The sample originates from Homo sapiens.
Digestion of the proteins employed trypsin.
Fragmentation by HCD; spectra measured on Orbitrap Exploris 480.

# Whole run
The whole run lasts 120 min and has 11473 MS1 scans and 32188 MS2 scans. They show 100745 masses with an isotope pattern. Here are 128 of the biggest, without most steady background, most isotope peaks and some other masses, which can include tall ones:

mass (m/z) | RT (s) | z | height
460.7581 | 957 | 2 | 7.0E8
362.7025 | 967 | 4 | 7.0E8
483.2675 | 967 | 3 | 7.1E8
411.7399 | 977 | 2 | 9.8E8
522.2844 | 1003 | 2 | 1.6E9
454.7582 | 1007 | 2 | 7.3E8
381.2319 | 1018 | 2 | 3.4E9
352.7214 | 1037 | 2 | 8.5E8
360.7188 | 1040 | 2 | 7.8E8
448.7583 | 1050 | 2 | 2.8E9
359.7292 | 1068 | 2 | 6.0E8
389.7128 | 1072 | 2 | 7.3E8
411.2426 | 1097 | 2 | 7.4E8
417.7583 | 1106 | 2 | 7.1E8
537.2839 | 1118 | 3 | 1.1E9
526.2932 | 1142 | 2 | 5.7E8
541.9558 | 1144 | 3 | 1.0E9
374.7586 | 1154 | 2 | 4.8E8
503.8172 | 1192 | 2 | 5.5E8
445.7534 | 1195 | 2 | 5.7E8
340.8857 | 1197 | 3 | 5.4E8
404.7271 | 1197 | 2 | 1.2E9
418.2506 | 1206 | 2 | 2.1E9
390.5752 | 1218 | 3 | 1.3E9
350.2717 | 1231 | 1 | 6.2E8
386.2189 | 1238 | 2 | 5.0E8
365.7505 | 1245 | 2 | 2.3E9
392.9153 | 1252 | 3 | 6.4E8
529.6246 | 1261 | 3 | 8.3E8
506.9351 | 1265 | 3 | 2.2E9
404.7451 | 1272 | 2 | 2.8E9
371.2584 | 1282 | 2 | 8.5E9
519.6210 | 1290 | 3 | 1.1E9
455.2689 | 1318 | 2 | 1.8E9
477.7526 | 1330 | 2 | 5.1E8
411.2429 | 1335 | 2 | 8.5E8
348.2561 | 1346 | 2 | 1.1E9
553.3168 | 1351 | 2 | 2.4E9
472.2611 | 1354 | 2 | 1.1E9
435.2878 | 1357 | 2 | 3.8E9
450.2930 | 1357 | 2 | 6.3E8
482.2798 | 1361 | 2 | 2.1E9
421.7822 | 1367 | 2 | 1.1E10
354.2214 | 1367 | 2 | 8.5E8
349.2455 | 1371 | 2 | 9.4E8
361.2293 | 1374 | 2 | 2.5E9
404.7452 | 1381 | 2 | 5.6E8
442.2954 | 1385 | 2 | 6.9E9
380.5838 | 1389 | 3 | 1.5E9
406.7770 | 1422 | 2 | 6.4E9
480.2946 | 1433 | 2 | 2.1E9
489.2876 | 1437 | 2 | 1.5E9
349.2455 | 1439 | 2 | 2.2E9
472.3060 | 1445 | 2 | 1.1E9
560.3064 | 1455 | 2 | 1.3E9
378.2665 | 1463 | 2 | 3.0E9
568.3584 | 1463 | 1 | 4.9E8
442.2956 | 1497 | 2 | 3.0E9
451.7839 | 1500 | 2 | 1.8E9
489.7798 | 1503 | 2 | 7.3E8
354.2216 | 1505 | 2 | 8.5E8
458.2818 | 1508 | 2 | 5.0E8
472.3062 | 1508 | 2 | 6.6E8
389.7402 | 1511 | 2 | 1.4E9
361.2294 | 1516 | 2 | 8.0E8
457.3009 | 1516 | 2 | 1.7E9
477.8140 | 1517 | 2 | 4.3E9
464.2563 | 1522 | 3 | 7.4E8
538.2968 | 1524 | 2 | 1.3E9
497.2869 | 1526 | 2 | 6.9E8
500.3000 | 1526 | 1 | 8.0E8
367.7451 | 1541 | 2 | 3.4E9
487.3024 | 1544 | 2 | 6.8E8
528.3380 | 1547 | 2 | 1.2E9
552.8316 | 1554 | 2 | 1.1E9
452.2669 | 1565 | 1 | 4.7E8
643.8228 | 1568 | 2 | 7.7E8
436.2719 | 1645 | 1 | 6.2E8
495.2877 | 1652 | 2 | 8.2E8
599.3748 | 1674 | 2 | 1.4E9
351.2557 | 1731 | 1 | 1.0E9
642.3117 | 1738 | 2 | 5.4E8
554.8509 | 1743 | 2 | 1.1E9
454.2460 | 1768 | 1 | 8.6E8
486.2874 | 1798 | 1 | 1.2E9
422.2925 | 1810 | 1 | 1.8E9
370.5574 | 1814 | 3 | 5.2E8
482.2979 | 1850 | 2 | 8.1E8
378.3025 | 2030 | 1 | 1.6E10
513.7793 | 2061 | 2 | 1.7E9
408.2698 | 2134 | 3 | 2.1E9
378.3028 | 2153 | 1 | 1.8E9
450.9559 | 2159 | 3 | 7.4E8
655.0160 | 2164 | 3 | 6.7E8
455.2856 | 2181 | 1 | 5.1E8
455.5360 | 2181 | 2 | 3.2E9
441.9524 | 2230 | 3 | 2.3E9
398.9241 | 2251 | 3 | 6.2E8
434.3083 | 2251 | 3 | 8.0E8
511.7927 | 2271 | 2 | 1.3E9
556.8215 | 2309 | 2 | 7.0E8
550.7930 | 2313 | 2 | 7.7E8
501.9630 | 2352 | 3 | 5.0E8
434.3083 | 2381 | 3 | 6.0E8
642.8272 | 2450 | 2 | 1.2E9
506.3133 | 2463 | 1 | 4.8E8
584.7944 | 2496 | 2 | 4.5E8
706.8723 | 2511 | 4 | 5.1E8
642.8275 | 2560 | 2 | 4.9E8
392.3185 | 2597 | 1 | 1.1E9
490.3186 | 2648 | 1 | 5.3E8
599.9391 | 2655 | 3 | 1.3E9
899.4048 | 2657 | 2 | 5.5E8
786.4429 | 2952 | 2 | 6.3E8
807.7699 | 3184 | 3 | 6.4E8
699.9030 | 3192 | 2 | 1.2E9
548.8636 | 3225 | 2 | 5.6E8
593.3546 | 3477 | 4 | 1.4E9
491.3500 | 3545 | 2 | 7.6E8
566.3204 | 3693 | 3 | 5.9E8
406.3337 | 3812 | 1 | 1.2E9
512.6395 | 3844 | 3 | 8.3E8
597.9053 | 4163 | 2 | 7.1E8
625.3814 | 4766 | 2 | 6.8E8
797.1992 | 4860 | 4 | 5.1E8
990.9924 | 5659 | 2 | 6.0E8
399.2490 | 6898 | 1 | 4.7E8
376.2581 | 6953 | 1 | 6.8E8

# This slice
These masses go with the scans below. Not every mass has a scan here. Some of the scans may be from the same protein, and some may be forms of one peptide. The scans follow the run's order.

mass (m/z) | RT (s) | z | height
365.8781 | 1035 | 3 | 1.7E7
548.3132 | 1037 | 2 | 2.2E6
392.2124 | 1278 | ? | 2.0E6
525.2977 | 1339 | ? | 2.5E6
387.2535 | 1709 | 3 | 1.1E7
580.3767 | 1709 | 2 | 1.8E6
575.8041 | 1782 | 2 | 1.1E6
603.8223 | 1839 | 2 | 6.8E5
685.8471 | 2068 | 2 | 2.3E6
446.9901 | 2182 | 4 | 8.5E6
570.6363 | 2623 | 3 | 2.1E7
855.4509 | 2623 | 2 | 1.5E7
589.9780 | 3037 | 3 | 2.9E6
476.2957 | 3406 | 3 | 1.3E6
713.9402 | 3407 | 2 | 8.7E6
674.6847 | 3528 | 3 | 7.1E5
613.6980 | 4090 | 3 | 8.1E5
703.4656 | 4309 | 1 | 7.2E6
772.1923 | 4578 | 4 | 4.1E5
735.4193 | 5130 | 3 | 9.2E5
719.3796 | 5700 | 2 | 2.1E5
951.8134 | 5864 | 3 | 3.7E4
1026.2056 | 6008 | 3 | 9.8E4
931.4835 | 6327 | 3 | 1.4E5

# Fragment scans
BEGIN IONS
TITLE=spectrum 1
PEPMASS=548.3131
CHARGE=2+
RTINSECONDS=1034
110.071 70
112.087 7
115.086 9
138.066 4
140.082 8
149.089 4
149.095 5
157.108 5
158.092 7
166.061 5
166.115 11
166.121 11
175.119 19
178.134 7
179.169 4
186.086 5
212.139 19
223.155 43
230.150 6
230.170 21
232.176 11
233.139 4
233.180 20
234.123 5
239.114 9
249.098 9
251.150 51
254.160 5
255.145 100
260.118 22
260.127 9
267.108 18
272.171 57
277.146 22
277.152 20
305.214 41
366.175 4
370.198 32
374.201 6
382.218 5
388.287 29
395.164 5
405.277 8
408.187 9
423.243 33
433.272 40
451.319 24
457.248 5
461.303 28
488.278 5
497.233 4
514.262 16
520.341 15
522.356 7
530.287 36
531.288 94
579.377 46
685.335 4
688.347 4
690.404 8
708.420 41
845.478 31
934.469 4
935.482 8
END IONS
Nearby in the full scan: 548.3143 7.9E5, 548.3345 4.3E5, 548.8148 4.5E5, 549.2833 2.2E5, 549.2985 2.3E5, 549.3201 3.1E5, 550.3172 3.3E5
Sequences that fit:
* HLHEGAK[TMTpro] [0.99]
Source protein: Apolipoprotein L1 (APOL1, O14791) (or a close relative)
Matched peaks: 451.32 = y(1)+ +K[TMTpro] | 522.36 = y(2)+ +A | 579.38 = y(3)+ +G | 708.42 = y(4)+ +E | 845.48 = y(5)+ +H | 423.24 = y(5)++ | 251.15 = b(2)+ +HL | 690.40 = y(4)-H2O+ | 233.14 = b(2)-H2O+ | 370.20 = b(3)-H2O+ | 223.16 = a(2)+ | 395.16 = internal HEGA | 110.07 = H immonium | 305.21 = cleaved tag

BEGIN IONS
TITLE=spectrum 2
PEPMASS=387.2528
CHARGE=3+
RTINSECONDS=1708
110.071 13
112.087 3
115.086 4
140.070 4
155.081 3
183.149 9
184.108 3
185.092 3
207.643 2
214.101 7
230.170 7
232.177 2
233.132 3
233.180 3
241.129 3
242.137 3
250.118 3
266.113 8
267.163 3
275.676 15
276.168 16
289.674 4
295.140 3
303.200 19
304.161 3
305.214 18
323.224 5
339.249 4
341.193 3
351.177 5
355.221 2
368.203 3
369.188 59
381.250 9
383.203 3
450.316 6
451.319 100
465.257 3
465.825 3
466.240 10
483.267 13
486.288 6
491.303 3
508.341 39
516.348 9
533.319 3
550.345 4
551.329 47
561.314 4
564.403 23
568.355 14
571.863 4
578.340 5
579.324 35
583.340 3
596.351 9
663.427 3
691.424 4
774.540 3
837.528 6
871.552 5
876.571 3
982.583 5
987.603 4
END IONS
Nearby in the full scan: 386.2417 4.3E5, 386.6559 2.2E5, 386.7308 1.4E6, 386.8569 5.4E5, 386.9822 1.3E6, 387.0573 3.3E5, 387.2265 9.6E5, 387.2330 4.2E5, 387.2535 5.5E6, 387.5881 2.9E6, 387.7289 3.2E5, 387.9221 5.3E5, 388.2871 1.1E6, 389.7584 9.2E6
Sequences that fit:
* QTRPILK[TMTpro] [0.99]
Source protein: Keratin, type I cytoskeletal 16 (KRT16, P08779) (or a close relative), a common contaminant
Matched peaks: 451.32 = y(1)+ +K[TMTpro] | 564.40 = y(2)+ +L | 339.25 = y(3)++ +I | 774.54 = y(4)+ +P | 465.83 = y(5)++ +R | 516.35 = y(6)++ +T | 483.27 = b(4)+ | 242.14 = b(4)++ | 596.35 = b(5)+ +I | 355.22 = b(6)++ +L | 368.20 = b(3)-H2O+ | 369.19 = b(3)-NH3+ | 465.26 = b(4)-H2O+ | 466.24 = b(4)-NH3+ | 233.13 = b(4)-H2O++ | 578.34 = b(5)-H2O+ | 579.32 = b(5)-NH3+ | 289.67 = b(5)-H2O++ | 691.42 = b(6)-H2O+ | 568.36 = a(5)+ | 381.25 = precursor-H2O+++ | 112.09 = R-NH3 immonium | 305.21 = cleaved tag

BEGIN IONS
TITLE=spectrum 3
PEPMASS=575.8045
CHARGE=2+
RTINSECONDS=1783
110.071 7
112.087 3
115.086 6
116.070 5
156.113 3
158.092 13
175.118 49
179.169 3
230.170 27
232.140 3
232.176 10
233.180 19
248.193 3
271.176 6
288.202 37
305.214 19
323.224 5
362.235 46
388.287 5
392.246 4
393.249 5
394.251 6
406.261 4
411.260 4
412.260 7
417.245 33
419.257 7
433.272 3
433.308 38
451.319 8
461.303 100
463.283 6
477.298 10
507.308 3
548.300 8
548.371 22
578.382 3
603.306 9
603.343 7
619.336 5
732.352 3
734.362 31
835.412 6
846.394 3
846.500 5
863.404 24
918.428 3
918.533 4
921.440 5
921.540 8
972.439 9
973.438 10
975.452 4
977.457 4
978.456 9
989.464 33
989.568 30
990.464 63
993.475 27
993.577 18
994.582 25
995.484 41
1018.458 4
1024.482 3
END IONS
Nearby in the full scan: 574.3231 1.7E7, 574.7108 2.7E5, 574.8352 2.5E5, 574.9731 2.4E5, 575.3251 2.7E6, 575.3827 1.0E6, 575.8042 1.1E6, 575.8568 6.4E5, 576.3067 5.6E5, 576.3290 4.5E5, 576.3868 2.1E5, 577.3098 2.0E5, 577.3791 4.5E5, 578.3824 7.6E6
Sequences that fit:
* [TMTpro]-NEADELR [0.85]
Source protein: Apolipoprotein L1 (APOL1, O14791)
Matched peaks: 175.12 = y(1)+ +R | 288.20 = y(2)+ +L | 417.25 = y(3)+ +E | 603.31 = y(5)+ +AD | 732.35 = y(6)+ +E | 419.26 = b(1)+ +[TMTpro]-N | 548.30 = b(2)+ +E | 619.34 = b(3)+ +A | 734.36 = b(4)+ +D | 863.40 = b(5)+ +E | 158.09 = y(1)-NH3+ | 271.18 = y(2)-NH3+ | 835.41 = a(5)+ | 112.09 = R-NH3 immonium | 305.21 = cleaved tag

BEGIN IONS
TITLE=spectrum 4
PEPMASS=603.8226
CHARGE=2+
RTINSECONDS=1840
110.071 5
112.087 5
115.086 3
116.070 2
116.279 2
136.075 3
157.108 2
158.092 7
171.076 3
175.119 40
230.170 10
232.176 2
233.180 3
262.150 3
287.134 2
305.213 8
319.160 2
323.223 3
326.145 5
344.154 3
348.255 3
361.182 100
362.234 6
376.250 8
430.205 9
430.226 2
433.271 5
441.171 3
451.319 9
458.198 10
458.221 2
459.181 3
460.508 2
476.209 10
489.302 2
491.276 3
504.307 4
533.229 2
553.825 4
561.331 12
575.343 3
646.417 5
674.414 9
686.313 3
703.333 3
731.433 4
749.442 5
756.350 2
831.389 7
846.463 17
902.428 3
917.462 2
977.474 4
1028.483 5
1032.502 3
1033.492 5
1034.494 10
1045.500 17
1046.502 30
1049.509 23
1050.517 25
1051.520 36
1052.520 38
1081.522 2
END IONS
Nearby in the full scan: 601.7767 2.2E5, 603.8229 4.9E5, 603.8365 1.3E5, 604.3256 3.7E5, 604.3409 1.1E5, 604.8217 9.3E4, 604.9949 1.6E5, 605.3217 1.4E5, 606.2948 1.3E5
Sequences that fit:
* [TMTpro]-AGAGLGDGER [0.99]
Source protein: Serrate RNA effector molecule homolog (SRRT, Q9BXP5)
Matched peaks: 175.12 = y(1)+ +R | 361.18 = y(3)+ +GE | 476.21 = y(4)+ +D | 533.23 = y(5)+ +G | 703.33 = y(7)+ +GL | 831.39 = y(9)+ +GA | 376.25 = b(1)+ +[TMTpro]-A | 433.27 = b(2)+ +G | 504.31 = b(3)+ +A | 561.33 = b(4)+ +G | 674.41 = b(5)+ +L | 731.43 = b(6)+ +G | 846.46 = b(7)+ +D | 157.11 = y(1)-H2O+ | 158.09 = y(1)-NH3+ | 287.13 = y(2)-NH3+ | 344.15 = y(3)-NH3+ | 458.20 = y(4)-H2O+ | 459.18 = y(4)-NH3+ | 686.31 = y(7)-NH3+ | 756.35 = y(8)-H2O+ | 348.26 = a(1)+ | 646.42 = a(5)+ | 112.09 = R-NH3 immonium | 305.21 = cleaved tag

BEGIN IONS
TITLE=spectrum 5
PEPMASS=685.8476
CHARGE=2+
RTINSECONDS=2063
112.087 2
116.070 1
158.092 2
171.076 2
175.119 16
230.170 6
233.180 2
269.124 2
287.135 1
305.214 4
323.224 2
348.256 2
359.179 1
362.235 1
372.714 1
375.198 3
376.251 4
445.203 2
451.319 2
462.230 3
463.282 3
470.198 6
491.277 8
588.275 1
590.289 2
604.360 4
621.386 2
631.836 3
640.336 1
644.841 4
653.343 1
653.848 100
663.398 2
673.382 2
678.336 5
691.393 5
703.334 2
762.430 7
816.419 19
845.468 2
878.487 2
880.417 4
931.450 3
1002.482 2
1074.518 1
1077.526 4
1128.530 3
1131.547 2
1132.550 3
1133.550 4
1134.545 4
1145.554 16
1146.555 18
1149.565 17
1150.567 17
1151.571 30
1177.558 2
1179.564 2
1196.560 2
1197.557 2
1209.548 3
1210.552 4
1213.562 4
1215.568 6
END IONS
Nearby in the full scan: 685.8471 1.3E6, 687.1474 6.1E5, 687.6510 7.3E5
Sequences that fit:
* [TMTpro]-ADLSAM[Oxidation]SAER [0.99]
Source protein: Serpin B9 (SERPINB9, P50453)
Matched peaks: 175.12 = y(1)+ +R | 375.20 = y(3)+ +AE | 462.23 = y(4)+ +S | 880.42 = y(8)+ | 376.25 = b(1)+ +[TMTpro]-A | 491.28 = b(2)+ +D | 604.36 = b(3)+ +L | 691.39 = b(4)+ +S | 762.43 = b(5)+ +A | 158.09 = y(1)-NH3+ | 287.14 = y(2)-NH3+ | 445.20 = y(4)-NH3+ | 703.33 = y(7)-CH4SO+ | 816.42 = y(8)-CH4SO+ | 931.45 = y(9)-CH4SO+ | 673.38 = b(4)-H2O+ | 845.47 = b(6)-CH4SO+ | 348.26 = a(1)+ | 463.28 = a(2)+ | 663.40 = a(4)+ | 653.85 = precursor-CH4SO++ | 112.09 = R-NH3 immonium | 305.21 = cleaved tag

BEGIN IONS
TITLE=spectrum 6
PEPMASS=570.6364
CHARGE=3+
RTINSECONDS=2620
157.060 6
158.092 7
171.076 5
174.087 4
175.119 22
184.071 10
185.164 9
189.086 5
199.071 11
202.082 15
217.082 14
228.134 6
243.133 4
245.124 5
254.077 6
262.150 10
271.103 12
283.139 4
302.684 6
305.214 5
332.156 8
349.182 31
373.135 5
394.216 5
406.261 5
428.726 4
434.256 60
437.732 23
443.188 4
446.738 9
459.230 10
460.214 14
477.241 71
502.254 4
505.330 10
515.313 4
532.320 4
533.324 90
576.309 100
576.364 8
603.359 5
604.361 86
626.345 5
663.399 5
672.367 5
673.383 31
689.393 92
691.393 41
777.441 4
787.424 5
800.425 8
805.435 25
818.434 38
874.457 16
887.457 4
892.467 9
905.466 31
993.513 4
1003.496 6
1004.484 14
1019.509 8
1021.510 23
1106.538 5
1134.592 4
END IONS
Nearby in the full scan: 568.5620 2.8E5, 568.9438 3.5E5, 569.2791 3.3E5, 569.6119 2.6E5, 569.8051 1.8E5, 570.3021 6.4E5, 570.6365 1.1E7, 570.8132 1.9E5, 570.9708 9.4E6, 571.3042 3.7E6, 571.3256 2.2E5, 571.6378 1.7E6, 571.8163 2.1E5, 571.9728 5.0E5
Sequences that fit:
* [TMTpro]-EVASNSELVQSSR [0.99]
Source protein: Keratin, type I cytoskeletal 16 (KRT16, P08779) (or a close relative), a common contaminant
Matched peaks: 175.12 = y(1)+ +R | 262.15 = y(2)+ +S | 349.18 = y(3)+ +S | 477.24 = y(4)+ +Q | 576.31 = y(5)+ +V | 689.39 = y(6)+ +L | 818.43 = y(7)+ +E | 905.47 = y(8)+ +S | 1019.51 = y(9)+ +N | 1106.54 = y(10)+ +S | 434.26 = b(1)+ +[TMTpro]-E | 533.32 = b(2)+ +V | 604.36 = b(3)+ +A | 691.39 = b(4)+ +S | 805.44 = b(5)+ +N | 892.47 = b(6)+ +S | 1021.51 = b(7)+ +E | 1134.59 = b(8)+ +L | 158.09 = y(1)-NH3+ | 245.12 = y(2)-NH3+ | 332.16 = y(3)-NH3+ | 459.23 = y(4)-H2O+ | 460.21 = y(4)-NH3+ | 672.37 = y(6)-NH3+ | 800.43 = y(7)-H2O+ | 887.46 = y(8)-H2O+ | 515.31 = b(2)-H2O+ | 673.38 = b(4)-H2O+ | 787.42 = b(5)-H2O+ | 874.46 = b(6)-H2O+ | 1003.50 = b(7)-H2O+ | 1004.48 = b(7)-NH3+ | 406.26 = a(1)+ | 505.33 = a(2)+ | 576.36 = a(3)+ | 663.40 = a(4)+ | 777.44 = a(5)+ | 993.51 = a(7)+ | 174.09 = internal SN-CO | 184.07 = internal SN-H2O | 189.09 = internal SE-CO | 199.07 = internal SE-H2O | 202.08 = internal SN | 217.08 = internal SE | 228.13 = internal VQ | 243.13 = internal EL | 305.21 = cleaved tag

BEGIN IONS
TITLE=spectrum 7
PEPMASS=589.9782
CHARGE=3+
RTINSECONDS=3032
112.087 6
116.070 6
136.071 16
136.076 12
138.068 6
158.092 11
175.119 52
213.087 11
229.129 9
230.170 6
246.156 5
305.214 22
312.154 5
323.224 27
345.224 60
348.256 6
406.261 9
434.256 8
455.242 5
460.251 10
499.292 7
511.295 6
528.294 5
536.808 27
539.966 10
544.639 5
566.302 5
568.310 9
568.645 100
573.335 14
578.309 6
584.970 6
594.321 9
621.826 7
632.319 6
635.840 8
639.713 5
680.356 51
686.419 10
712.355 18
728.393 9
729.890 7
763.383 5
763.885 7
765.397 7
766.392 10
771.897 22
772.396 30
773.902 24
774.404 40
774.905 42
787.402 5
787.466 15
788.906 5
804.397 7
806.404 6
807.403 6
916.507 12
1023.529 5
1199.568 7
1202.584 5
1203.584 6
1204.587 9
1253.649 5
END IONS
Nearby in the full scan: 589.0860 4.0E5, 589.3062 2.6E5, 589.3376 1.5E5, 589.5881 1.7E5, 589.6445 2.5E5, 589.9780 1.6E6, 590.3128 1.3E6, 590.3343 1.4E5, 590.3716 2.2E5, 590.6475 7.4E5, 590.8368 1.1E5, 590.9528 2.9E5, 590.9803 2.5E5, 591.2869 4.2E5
Sequences that fit:
* [TMTpro]-EM[Oxidation]DRETLIDVAR [0.99]
Source protein: T-complex protein 1 subunit zeta (CCT6A, P40227)
Matched peaks: 175.12 = y(1)+ +R | 246.16 = y(2)+ +A | 345.22 = y(3)+ +V | 460.25 = y(4)+ +D | 573.34 = y(5)+ +I | 686.42 = y(6)+ +L | 787.47 = y(7)+ +T | 916.51 = y(8)+ +E | 536.81 = y(9)++ +R | 594.32 = y(10)++ +D | 434.26 = b(1)+ +[TMTpro]-E | 712.36 = b(9)++ | 158.09 = y(1)-NH3+ | 229.13 = y(2)-NH3+ | 528.29 = y(9)-NH3++ | 632.32 = b(3)-CH4SO+ | 406.26 = a(1)+ | 568.65 = precursor-CH4SO+++ | 112.09 = R-NH3 immonium | 305.21 = cleaved tag

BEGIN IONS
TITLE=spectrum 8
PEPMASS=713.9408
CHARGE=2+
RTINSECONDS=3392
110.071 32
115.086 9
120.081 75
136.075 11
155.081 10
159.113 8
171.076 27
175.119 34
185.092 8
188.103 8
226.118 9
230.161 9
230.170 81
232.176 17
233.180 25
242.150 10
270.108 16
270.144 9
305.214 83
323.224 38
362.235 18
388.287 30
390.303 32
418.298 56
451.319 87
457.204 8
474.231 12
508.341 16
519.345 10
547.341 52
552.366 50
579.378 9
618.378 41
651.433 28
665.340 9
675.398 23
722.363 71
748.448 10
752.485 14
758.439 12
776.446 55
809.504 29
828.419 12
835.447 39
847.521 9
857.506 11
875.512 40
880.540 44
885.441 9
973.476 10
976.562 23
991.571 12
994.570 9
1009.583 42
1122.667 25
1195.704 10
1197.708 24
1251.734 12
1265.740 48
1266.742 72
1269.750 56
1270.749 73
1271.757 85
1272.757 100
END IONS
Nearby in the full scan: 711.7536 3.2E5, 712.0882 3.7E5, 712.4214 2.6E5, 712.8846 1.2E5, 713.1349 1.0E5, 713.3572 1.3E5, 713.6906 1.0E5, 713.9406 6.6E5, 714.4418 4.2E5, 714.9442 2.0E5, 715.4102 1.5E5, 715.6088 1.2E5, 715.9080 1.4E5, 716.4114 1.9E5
Sequences that fit:
* [TMTpro]-LEAGTVTK[TMTpro] [0.99]
Source protein: Arpin (ARPIN, Q7Z6K5)
Matched peaks: 451.32 = y(1)+ +K[TMTpro] | 552.37 = y(2)+ +T | 651.43 = y(3)+ +V | 752.49 = y(4)+ +T | 809.50 = y(5)+ +G | 880.54 = y(6)+ +A | 1009.58 = y(7)+ +E | 418.30 = b(1)+ +[TMTpro]-L | 547.34 = b(2)+ +E | 618.38 = b(3)+ +A | 675.40 = b(4)+ +G | 776.45 = b(5)+ +T | 875.51 = b(6)+ +V | 976.56 = b(7)+ +T | 991.57 = y(7)-H2O+ | 758.44 = b(5)-H2O+ | 857.51 = b(6)-H2O+ | 390.30 = a(1)+ | 519.35 = a(2)+ | 748.45 = a(5)+ | 847.52 = a(6)+ | 305.21 = cleaved tag

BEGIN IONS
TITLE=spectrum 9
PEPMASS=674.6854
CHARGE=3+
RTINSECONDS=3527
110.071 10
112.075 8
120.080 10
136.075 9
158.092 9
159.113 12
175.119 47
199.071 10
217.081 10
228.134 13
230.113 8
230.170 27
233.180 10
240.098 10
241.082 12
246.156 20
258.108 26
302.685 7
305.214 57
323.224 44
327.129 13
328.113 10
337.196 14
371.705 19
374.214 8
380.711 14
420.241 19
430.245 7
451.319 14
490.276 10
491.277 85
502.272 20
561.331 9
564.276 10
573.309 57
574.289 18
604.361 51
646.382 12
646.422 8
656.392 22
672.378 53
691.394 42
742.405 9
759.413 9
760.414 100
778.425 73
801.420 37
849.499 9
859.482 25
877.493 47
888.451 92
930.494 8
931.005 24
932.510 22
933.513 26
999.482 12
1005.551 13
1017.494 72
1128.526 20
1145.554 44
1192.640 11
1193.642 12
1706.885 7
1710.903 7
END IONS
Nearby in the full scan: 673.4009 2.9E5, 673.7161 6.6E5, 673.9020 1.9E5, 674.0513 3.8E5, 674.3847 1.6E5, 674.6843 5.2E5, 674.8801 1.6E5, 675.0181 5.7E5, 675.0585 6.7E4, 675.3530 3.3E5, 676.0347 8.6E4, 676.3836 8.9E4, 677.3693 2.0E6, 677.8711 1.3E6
Sequences that fit:
* [TMTpro]-DALSSVQESQ[Deamidated]VAQQAR [0.99]
Source protein: Apolipoprotein C-III (APOC3, P02656)
Matched peaks: 175.12 = y(1)+ +R | 246.16 = y(2)+ +A | 374.21 = y(3)+ +Q | 502.27 = y(4)+ +Q | 573.31 = y(5)+ +A | 672.38 = y(6)+ +V | 801.42 = y(7)+ +Q[Deamidated] | 888.45 = y(8)+ +S | 1017.49 = y(9)+ +E | 1145.55 = y(10)+ +Q | 420.24 = b(1)+ +[TMTpro]-D | 491.28 = b(2)+ +A | 604.36 = b(3)+ +L | 691.39 = b(4)+ +S | 778.43 = b(5)+ +S | 877.49 = b(6)+ +V | 1005.55 = b(7)+ +Q | 158.09 = y(1)-NH3+ | 999.48 = y(9)-H2O+ | 1128.53 = y(10)-NH3+ | 564.28 = y(10)-H2O++ | 760.41 = b(5)-H2O+ | 859.48 = b(6)-H2O+ | 849.50 = a(6)+ | 199.07 = internal ES-H2O | 217.08 = internal ES | 228.13 = internal VQ | 230.11 = internal QE-CO | 240.10 = internal QE-H2O | 258.11 = internal QE | 305.21 = cleaved tag

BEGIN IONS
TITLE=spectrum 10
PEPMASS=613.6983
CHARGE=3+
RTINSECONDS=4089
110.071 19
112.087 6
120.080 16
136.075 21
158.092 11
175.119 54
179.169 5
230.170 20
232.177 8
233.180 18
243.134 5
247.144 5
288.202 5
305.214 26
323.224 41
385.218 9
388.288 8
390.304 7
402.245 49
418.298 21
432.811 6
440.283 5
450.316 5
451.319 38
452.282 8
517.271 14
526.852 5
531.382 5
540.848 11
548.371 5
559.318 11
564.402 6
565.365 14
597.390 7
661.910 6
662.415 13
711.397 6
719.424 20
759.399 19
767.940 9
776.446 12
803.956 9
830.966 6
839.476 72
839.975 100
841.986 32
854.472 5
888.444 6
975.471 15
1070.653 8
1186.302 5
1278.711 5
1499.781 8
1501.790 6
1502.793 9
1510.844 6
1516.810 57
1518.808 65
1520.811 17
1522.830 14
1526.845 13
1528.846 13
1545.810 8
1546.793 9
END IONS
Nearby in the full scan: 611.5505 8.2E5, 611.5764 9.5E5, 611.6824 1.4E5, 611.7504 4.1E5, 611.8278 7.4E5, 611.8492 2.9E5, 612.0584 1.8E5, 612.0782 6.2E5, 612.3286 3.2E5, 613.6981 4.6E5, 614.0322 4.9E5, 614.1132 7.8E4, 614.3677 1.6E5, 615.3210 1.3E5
Sequences that fit:
* [TMTpro]-LK[TMTpro]SE[Methyl]LEDNIR [0.50]
Source protein: Apolipoprotein L1 (APOL1, O14791), if the peptide is right
Matched peaks: 175.12 = y(1)+ +R | 288.20 = y(2)+ +I | 402.25 = y(3)+ +N | 517.27 = y(4)+ +D | 759.40 = y(6)+ +LE | 711.40 = y(9)++ +K[TMTpro]SE[Methyl] | 418.30 = b(1)+ +[TMTpro]-L | 540.85 = b(4)++ +K[TMTpro]SE[Methyl] | 597.39 = b(5)++ +L | 661.91 = b(6)++ +E | 719.42 = b(7)++ +D | 776.45 = b(8)++ +N | 158.09 = y(1)-NH3+ | 385.22 = y(3)-NH3+ | 767.94 = b(8)-NH3++ | 390.30 = a(1)+ | 112.09 = R-NH3 immonium | 305.21 = cleaved tag

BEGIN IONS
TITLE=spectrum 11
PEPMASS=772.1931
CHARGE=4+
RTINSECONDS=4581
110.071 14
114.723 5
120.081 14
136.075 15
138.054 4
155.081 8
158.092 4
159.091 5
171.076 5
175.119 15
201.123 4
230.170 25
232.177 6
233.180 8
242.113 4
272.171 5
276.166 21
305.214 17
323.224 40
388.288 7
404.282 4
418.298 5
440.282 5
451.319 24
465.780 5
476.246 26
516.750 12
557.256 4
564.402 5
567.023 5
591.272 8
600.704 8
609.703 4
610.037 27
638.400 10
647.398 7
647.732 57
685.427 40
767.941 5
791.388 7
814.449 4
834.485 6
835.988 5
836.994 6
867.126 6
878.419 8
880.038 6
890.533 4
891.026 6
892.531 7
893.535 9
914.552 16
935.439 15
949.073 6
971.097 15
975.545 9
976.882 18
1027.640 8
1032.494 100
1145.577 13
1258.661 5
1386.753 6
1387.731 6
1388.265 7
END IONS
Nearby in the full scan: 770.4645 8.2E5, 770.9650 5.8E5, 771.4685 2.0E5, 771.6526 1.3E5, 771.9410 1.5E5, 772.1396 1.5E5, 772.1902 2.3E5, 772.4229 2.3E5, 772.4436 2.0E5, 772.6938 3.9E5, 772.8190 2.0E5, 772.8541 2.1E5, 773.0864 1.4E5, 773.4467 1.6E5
Sequences that fit:
* [TMTpro]-K[TMTpro]TEGK[TMTpro]IEELLPGSSIDAETR [0.99]
Source protein: Serpin B9 (SERPINB9, P50453)
Matched peaks: 175.12 = y(1)+ +R | 276.17 = y(2)+ +T | 476.25 = y(4)+ +AE | 591.27 = y(5)+ +D | 791.39 = y(7)+ +SI | 878.42 = y(8)+ +S | 935.44 = y(9)+ +G | 1032.49 = y(10)+ +P | 516.75 = y(10)++ | 1145.58 = y(11)+ +L | 1258.66 = y(12)+ +L | 567.02 = b(7)+++ | 914.55 = b(8)++ +E | 610.04 = b(8)+++ | 971.10 = b(9)++ +L | 647.73 = b(9)+++ | 1027.64 = b(10)++ +L | 685.43 = b(10)+++ | 158.09 = y(1)-NH3+ | 767.94 = precursor-NH3++++ | 155.08 = internal PG | 201.12 = internal SI | 242.11 = internal PGS | 557.26 = internal PGSSID | 305.21 = cleaved tag

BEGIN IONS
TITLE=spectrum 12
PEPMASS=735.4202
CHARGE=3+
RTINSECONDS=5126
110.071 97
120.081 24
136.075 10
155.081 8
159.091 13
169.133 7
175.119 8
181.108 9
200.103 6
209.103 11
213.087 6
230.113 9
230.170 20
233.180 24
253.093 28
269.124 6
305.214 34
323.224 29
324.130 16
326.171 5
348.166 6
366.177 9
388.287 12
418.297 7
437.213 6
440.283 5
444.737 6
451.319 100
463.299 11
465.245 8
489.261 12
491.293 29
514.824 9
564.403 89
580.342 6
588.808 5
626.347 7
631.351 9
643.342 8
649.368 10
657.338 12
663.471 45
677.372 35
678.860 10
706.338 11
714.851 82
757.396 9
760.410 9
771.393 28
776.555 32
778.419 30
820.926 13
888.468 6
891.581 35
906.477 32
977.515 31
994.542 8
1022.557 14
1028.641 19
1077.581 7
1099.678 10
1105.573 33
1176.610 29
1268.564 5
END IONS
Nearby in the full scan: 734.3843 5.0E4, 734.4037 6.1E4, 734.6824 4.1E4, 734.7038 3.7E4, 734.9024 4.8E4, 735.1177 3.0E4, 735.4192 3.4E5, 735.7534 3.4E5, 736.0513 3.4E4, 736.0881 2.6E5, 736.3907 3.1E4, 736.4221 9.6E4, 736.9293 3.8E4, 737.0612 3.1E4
Sequences that fit:
* [TMTpro]-WWTQAQAHDLVIK[TMTpro] [0.99]
Source protein: Apolipoprotein L1 (APOL1, O14791)
Matched peaks: 451.32 = y(1)+ +K[TMTpro] | 564.40 = y(2)+ +I | 663.47 = y(3)+ +V | 776.56 = y(4)+ +L | 891.58 = y(5)+ +D | 1028.64 = y(6)+ +H | 514.82 = y(6)++ | 1099.68 = y(7)+ +A | 491.29 = b(1)+ +[TMTpro]-W | 677.37 = b(2)+ +W | 778.42 = b(3)+ +T | 906.48 = b(4)+ +Q | 977.52 = b(5)+ +A | 1105.57 = b(6)+ +Q | 1176.61 = b(7)+ +A | 657.34 = b(8)++ +H | 714.85 = b(9)++ +D | 771.39 = b(10)++ +L | 820.93 = b(11)++ +V | 760.41 = b(3)-H2O+ | 888.47 = b(4)-H2O+ | 706.34 = b(9)-NH3++ | 463.30 = a(1)+ | 1077.58 = a(6)+ | 181.11 = internal AH-CO | 200.10 = internal QA | 209.10 = internal AH | 230.11 = internal TQ | 253.09 = internal HD | 324.13 = internal AHD | 366.18 = internal HDL | 437.21 = internal AHDL | 465.25 = internal HDLV | 110.07 = H immonium | 159.09 = W immonium | 305.21 = cleaved tag

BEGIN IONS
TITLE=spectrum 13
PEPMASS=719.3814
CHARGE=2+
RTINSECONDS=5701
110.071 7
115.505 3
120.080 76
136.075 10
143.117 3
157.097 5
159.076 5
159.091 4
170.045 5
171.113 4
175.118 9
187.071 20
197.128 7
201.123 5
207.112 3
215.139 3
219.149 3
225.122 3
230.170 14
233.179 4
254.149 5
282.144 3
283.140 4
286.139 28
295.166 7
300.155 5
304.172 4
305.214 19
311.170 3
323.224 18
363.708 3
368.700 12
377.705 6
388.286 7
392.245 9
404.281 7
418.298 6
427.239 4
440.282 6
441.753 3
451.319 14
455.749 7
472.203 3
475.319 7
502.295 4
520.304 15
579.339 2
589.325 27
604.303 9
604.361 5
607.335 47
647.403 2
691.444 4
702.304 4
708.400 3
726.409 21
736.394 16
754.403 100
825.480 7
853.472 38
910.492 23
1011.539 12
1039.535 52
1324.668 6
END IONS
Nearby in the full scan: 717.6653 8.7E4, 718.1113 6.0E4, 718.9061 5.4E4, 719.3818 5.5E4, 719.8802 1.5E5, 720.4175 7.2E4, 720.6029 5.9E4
Sequences that fit: not identified

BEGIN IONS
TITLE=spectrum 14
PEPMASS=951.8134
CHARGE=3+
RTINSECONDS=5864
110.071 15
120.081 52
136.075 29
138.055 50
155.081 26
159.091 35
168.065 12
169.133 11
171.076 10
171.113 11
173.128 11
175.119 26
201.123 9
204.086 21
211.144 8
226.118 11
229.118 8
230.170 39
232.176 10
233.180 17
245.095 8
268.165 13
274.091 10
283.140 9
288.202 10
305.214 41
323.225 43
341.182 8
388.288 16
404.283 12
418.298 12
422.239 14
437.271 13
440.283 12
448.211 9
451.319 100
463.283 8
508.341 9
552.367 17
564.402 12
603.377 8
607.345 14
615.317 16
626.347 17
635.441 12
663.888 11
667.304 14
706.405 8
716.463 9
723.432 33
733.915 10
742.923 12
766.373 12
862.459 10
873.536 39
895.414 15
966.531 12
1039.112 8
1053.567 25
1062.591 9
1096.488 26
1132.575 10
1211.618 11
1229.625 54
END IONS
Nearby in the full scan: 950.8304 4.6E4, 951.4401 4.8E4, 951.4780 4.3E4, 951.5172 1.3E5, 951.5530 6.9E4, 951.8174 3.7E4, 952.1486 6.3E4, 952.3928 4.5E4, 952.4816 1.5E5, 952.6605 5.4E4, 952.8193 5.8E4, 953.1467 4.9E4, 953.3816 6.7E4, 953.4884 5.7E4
Sequences that fit:
* [TMTpro]-SC[Carbamidomethyl]DVESNPGIFLPPGTQAEFNLR picked at isotope +1 [0.90]
Source protein: Sex hormone-binding globulin (SHBG, P04278)
Matched peaks: 175.12 = y(1)+ +R | 288.20 = y(2)+ +L | 1132.58 = y(10)+ | 1229.63 = y(11)+ +P | 615.32 = y(11)++ | 667.30 = b(3)+ +[TMTpro]-SC[Carbamidomethyl]D | 766.37 = b(4)+ +V | 895.41 = b(5)+ +E | 1096.49 = b(7)+ +SN | 1211.62 = y(11)-H2O+ | 268.17 = internal PGI | 120.08 = F immonium | 305.21 = cleaved tag

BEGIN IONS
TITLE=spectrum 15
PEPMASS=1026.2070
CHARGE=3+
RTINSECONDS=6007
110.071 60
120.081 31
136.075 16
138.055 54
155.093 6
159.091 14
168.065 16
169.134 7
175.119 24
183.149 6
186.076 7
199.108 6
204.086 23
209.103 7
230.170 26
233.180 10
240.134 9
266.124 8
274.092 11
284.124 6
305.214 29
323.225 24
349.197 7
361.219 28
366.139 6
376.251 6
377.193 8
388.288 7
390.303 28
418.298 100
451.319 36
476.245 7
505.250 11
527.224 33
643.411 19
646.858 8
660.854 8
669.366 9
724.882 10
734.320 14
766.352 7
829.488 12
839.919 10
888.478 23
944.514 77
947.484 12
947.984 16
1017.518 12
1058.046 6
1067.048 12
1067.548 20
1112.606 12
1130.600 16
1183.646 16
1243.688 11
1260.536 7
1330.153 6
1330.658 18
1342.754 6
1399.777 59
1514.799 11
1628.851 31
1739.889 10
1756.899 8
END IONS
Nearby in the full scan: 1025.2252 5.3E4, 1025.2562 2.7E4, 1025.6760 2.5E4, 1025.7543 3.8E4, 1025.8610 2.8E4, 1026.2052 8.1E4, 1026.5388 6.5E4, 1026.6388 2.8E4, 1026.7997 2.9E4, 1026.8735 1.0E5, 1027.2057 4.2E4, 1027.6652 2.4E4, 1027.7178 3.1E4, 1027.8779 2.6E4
Sequences that fit:
* [TMTpro]-LPGAWDPAAHQGGN[Deamidated]GVLLEGELIDVSR [0.99]
Source protein: Arpin (ARPIN, Q7Z6K5)
Matched peaks: 175.12 = y(1)+ +R | 361.22 = y(3)+ +VS | 476.25 = y(4)+ +D | 888.48 = y(8)+ | 1017.52 = y(9)+ +E | 1130.60 = y(10)+ +L | 1243.69 = y(11)+ +L | 1342.75 = y(12)+ +V | 1399.78 = y(13)+ +G | 1514.80 = y(14)+ +N[Deamidated] | 1628.85 = y(16)+ +GG | 1756.90 = y(17)+ +Q | 947.48 = y(18)++ +H | 1067.05 = y(21)++ +PAA | 1330.15 = y(26)++ | 418.30 = b(1)+ +[TMTpro]-L | 643.41 = b(4)+ +PGA | 829.49 = b(5)+ +W | 944.51 = b(6)+ +D | 1112.61 = b(8)+ +PA | 1183.65 = b(9)+ +A | 660.85 = b(10)++ +H | 724.88 = b(11)++ +Q | 1739.89 = y(17)-NH3+ | 1058.05 = y(21)-H2O++ | 390.30 = a(1)+ | 209.10 = internal AH | 240.13 = internal PAA | 266.12 = internal HQ | 284.12 = internal DPA | 377.19 = internal PAAH | 505.25 = internal PAAHQ | 527.22 = internal PGAWD | 110.07 = H immonium | 159.09 = W immonium | 305.21 = cleaved tag | 947.98 = y(18)++ M+1 | 1067.55 = y(21)++ M+1

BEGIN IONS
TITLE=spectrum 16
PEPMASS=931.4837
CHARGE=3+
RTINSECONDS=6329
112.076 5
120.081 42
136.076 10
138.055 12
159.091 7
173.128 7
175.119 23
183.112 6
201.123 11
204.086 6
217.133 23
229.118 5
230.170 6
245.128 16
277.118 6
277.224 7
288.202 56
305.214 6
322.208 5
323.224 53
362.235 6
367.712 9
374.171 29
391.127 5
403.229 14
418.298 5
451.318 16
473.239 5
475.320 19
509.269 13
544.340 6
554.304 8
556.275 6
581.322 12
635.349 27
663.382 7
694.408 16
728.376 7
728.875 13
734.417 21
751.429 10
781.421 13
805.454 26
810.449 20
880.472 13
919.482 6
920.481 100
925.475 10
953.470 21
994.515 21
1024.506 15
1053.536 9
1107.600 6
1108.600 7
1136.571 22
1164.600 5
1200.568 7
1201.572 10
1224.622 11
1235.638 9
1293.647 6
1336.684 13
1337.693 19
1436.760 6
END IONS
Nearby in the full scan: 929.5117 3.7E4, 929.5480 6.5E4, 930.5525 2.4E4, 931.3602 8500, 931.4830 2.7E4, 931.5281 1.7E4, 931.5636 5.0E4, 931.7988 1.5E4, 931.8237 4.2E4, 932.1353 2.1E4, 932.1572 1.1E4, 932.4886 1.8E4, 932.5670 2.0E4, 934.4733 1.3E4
Sequences that fit:
* [TMTpro]-EFLGENISNFLSLAGN[Deamidated]TYQLTR [0.95]
Source protein: Apolipoprotein L1 (APOL1, O14791)
Matched peaks: 175.12 = y(1)+ +R | 781.42 = y(6)+ | 953.47 = y(8)+ +GN[Deamidated] | 1024.51 = y(9)+ +A | 1224.62 = y(11)+ +SL | 1337.69 = y(12)+ +L | 581.32 = b(2)+ +[TMTpro]-EF | 694.41 = b(3)+ +L | 751.43 = b(4)+ +G | 880.47 = b(5)+ +E | 994.52 = b(6)+ +N | 1107.60 = b(7)+ +I | 925.48 = precursor-H2O+++ | 120.08 = F immonium | 136.08 = Y immonium | 305.21 = cleaved tag | 1108.60 = b(7)+ M+1

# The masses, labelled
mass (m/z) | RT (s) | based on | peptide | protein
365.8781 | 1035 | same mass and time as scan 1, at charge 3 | HLHEGAK[TMTpro] | APOL1 (or a close relative)
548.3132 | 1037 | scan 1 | HLHEGAK[TMTpro] | APOL1 (or a close relative)
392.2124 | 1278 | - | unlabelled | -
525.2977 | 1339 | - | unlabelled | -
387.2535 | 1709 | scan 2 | QTRPILK[TMTpro] | KRT16 (or a close relative), a contaminant
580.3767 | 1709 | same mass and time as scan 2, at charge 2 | QTRPILK[TMTpro] | KRT16 (or a close relative), a contaminant
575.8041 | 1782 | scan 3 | [TMTpro]-NEADELR | APOL1
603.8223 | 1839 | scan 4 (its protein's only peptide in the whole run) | [TMTpro]-AGAGLGDGER | SRRT (rests on one peptide)
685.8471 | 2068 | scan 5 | [TMTpro]-ADLSAM[Oxidation]SAER | SERPINB9
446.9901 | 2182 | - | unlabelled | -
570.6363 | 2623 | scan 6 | [TMTpro]-EVASNSELVQSSR | KRT16 (or a close relative), a contaminant
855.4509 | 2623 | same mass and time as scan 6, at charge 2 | [TMTpro]-EVASNSELVQSSR | KRT16 (or a close relative), a contaminant
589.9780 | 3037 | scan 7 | [TMTpro]-EM[Oxidation]DRETLIDVAR | CCT6A
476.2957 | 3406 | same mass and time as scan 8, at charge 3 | [TMTpro]-LEAGTVTK[TMTpro] | ARPIN
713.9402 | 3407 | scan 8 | [TMTpro]-LEAGTVTK[TMTpro] | ARPIN
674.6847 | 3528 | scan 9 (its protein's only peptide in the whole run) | [TMTpro]-DALSSVQESQ[Deamidated]VAQQAR | APOC3 (rests on one peptide)
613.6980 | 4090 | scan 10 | [TMTpro]-LK[TMTpro]SE[Methyl]LEDNIR (uncertain) | APOL1, if the peptide is right
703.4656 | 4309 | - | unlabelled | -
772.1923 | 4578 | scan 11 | [TMTpro]-K[TMTpro]TEGK[TMTpro]IEELLPGSSIDAETR | SERPINB9
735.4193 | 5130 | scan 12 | [TMTpro]-WWTQAQAHDLVIK[TMTpro] | APOL1
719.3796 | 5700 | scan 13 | unlabelled | -
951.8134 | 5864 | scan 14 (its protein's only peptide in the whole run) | [TMTpro]-SC[Carbamidomethyl]DVESNPGIFLPPGTQAEFNLR picked at isotope +1 | SHBG (rests on one peptide)
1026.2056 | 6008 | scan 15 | [TMTpro]-LPGAWDPAAHQGGN[Deamidated]GVLLEGELIDVSR | ARPIN
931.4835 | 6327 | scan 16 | [TMTpro]-EFLGENISNFLSLAGN[Deamidated]TYQLTR | APOL1

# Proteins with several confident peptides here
- Scans 1, 3, 12 and 16: 4 peptides of Apolipoprotein L1 (APOL1, O14791). These scans cover residues 106-112, 234-246, 256-277 and 358-364 of its 398 residues. 1 of the peptides could also come from a close relative. Scan 10 may belong here too.
- Scans 2 and 6: 2 peptides of Keratin, type I cytoskeletal 16 (KRT16, P08779), a common contaminant. These scans cover residues 318-330 and 454-460 of its 473 residues.
- Scans 5 and 11: 2 peptides of Serpin B9 (SERPINB9, P50453). These scans cover residues 139-158 and 298-307 of its 376 residues.
- Scans 8 and 15: 2 peptides of Arpin (ARPIN, Q7Z6K5). These scans cover residues 20-46 and 175-182 of its 226 residues.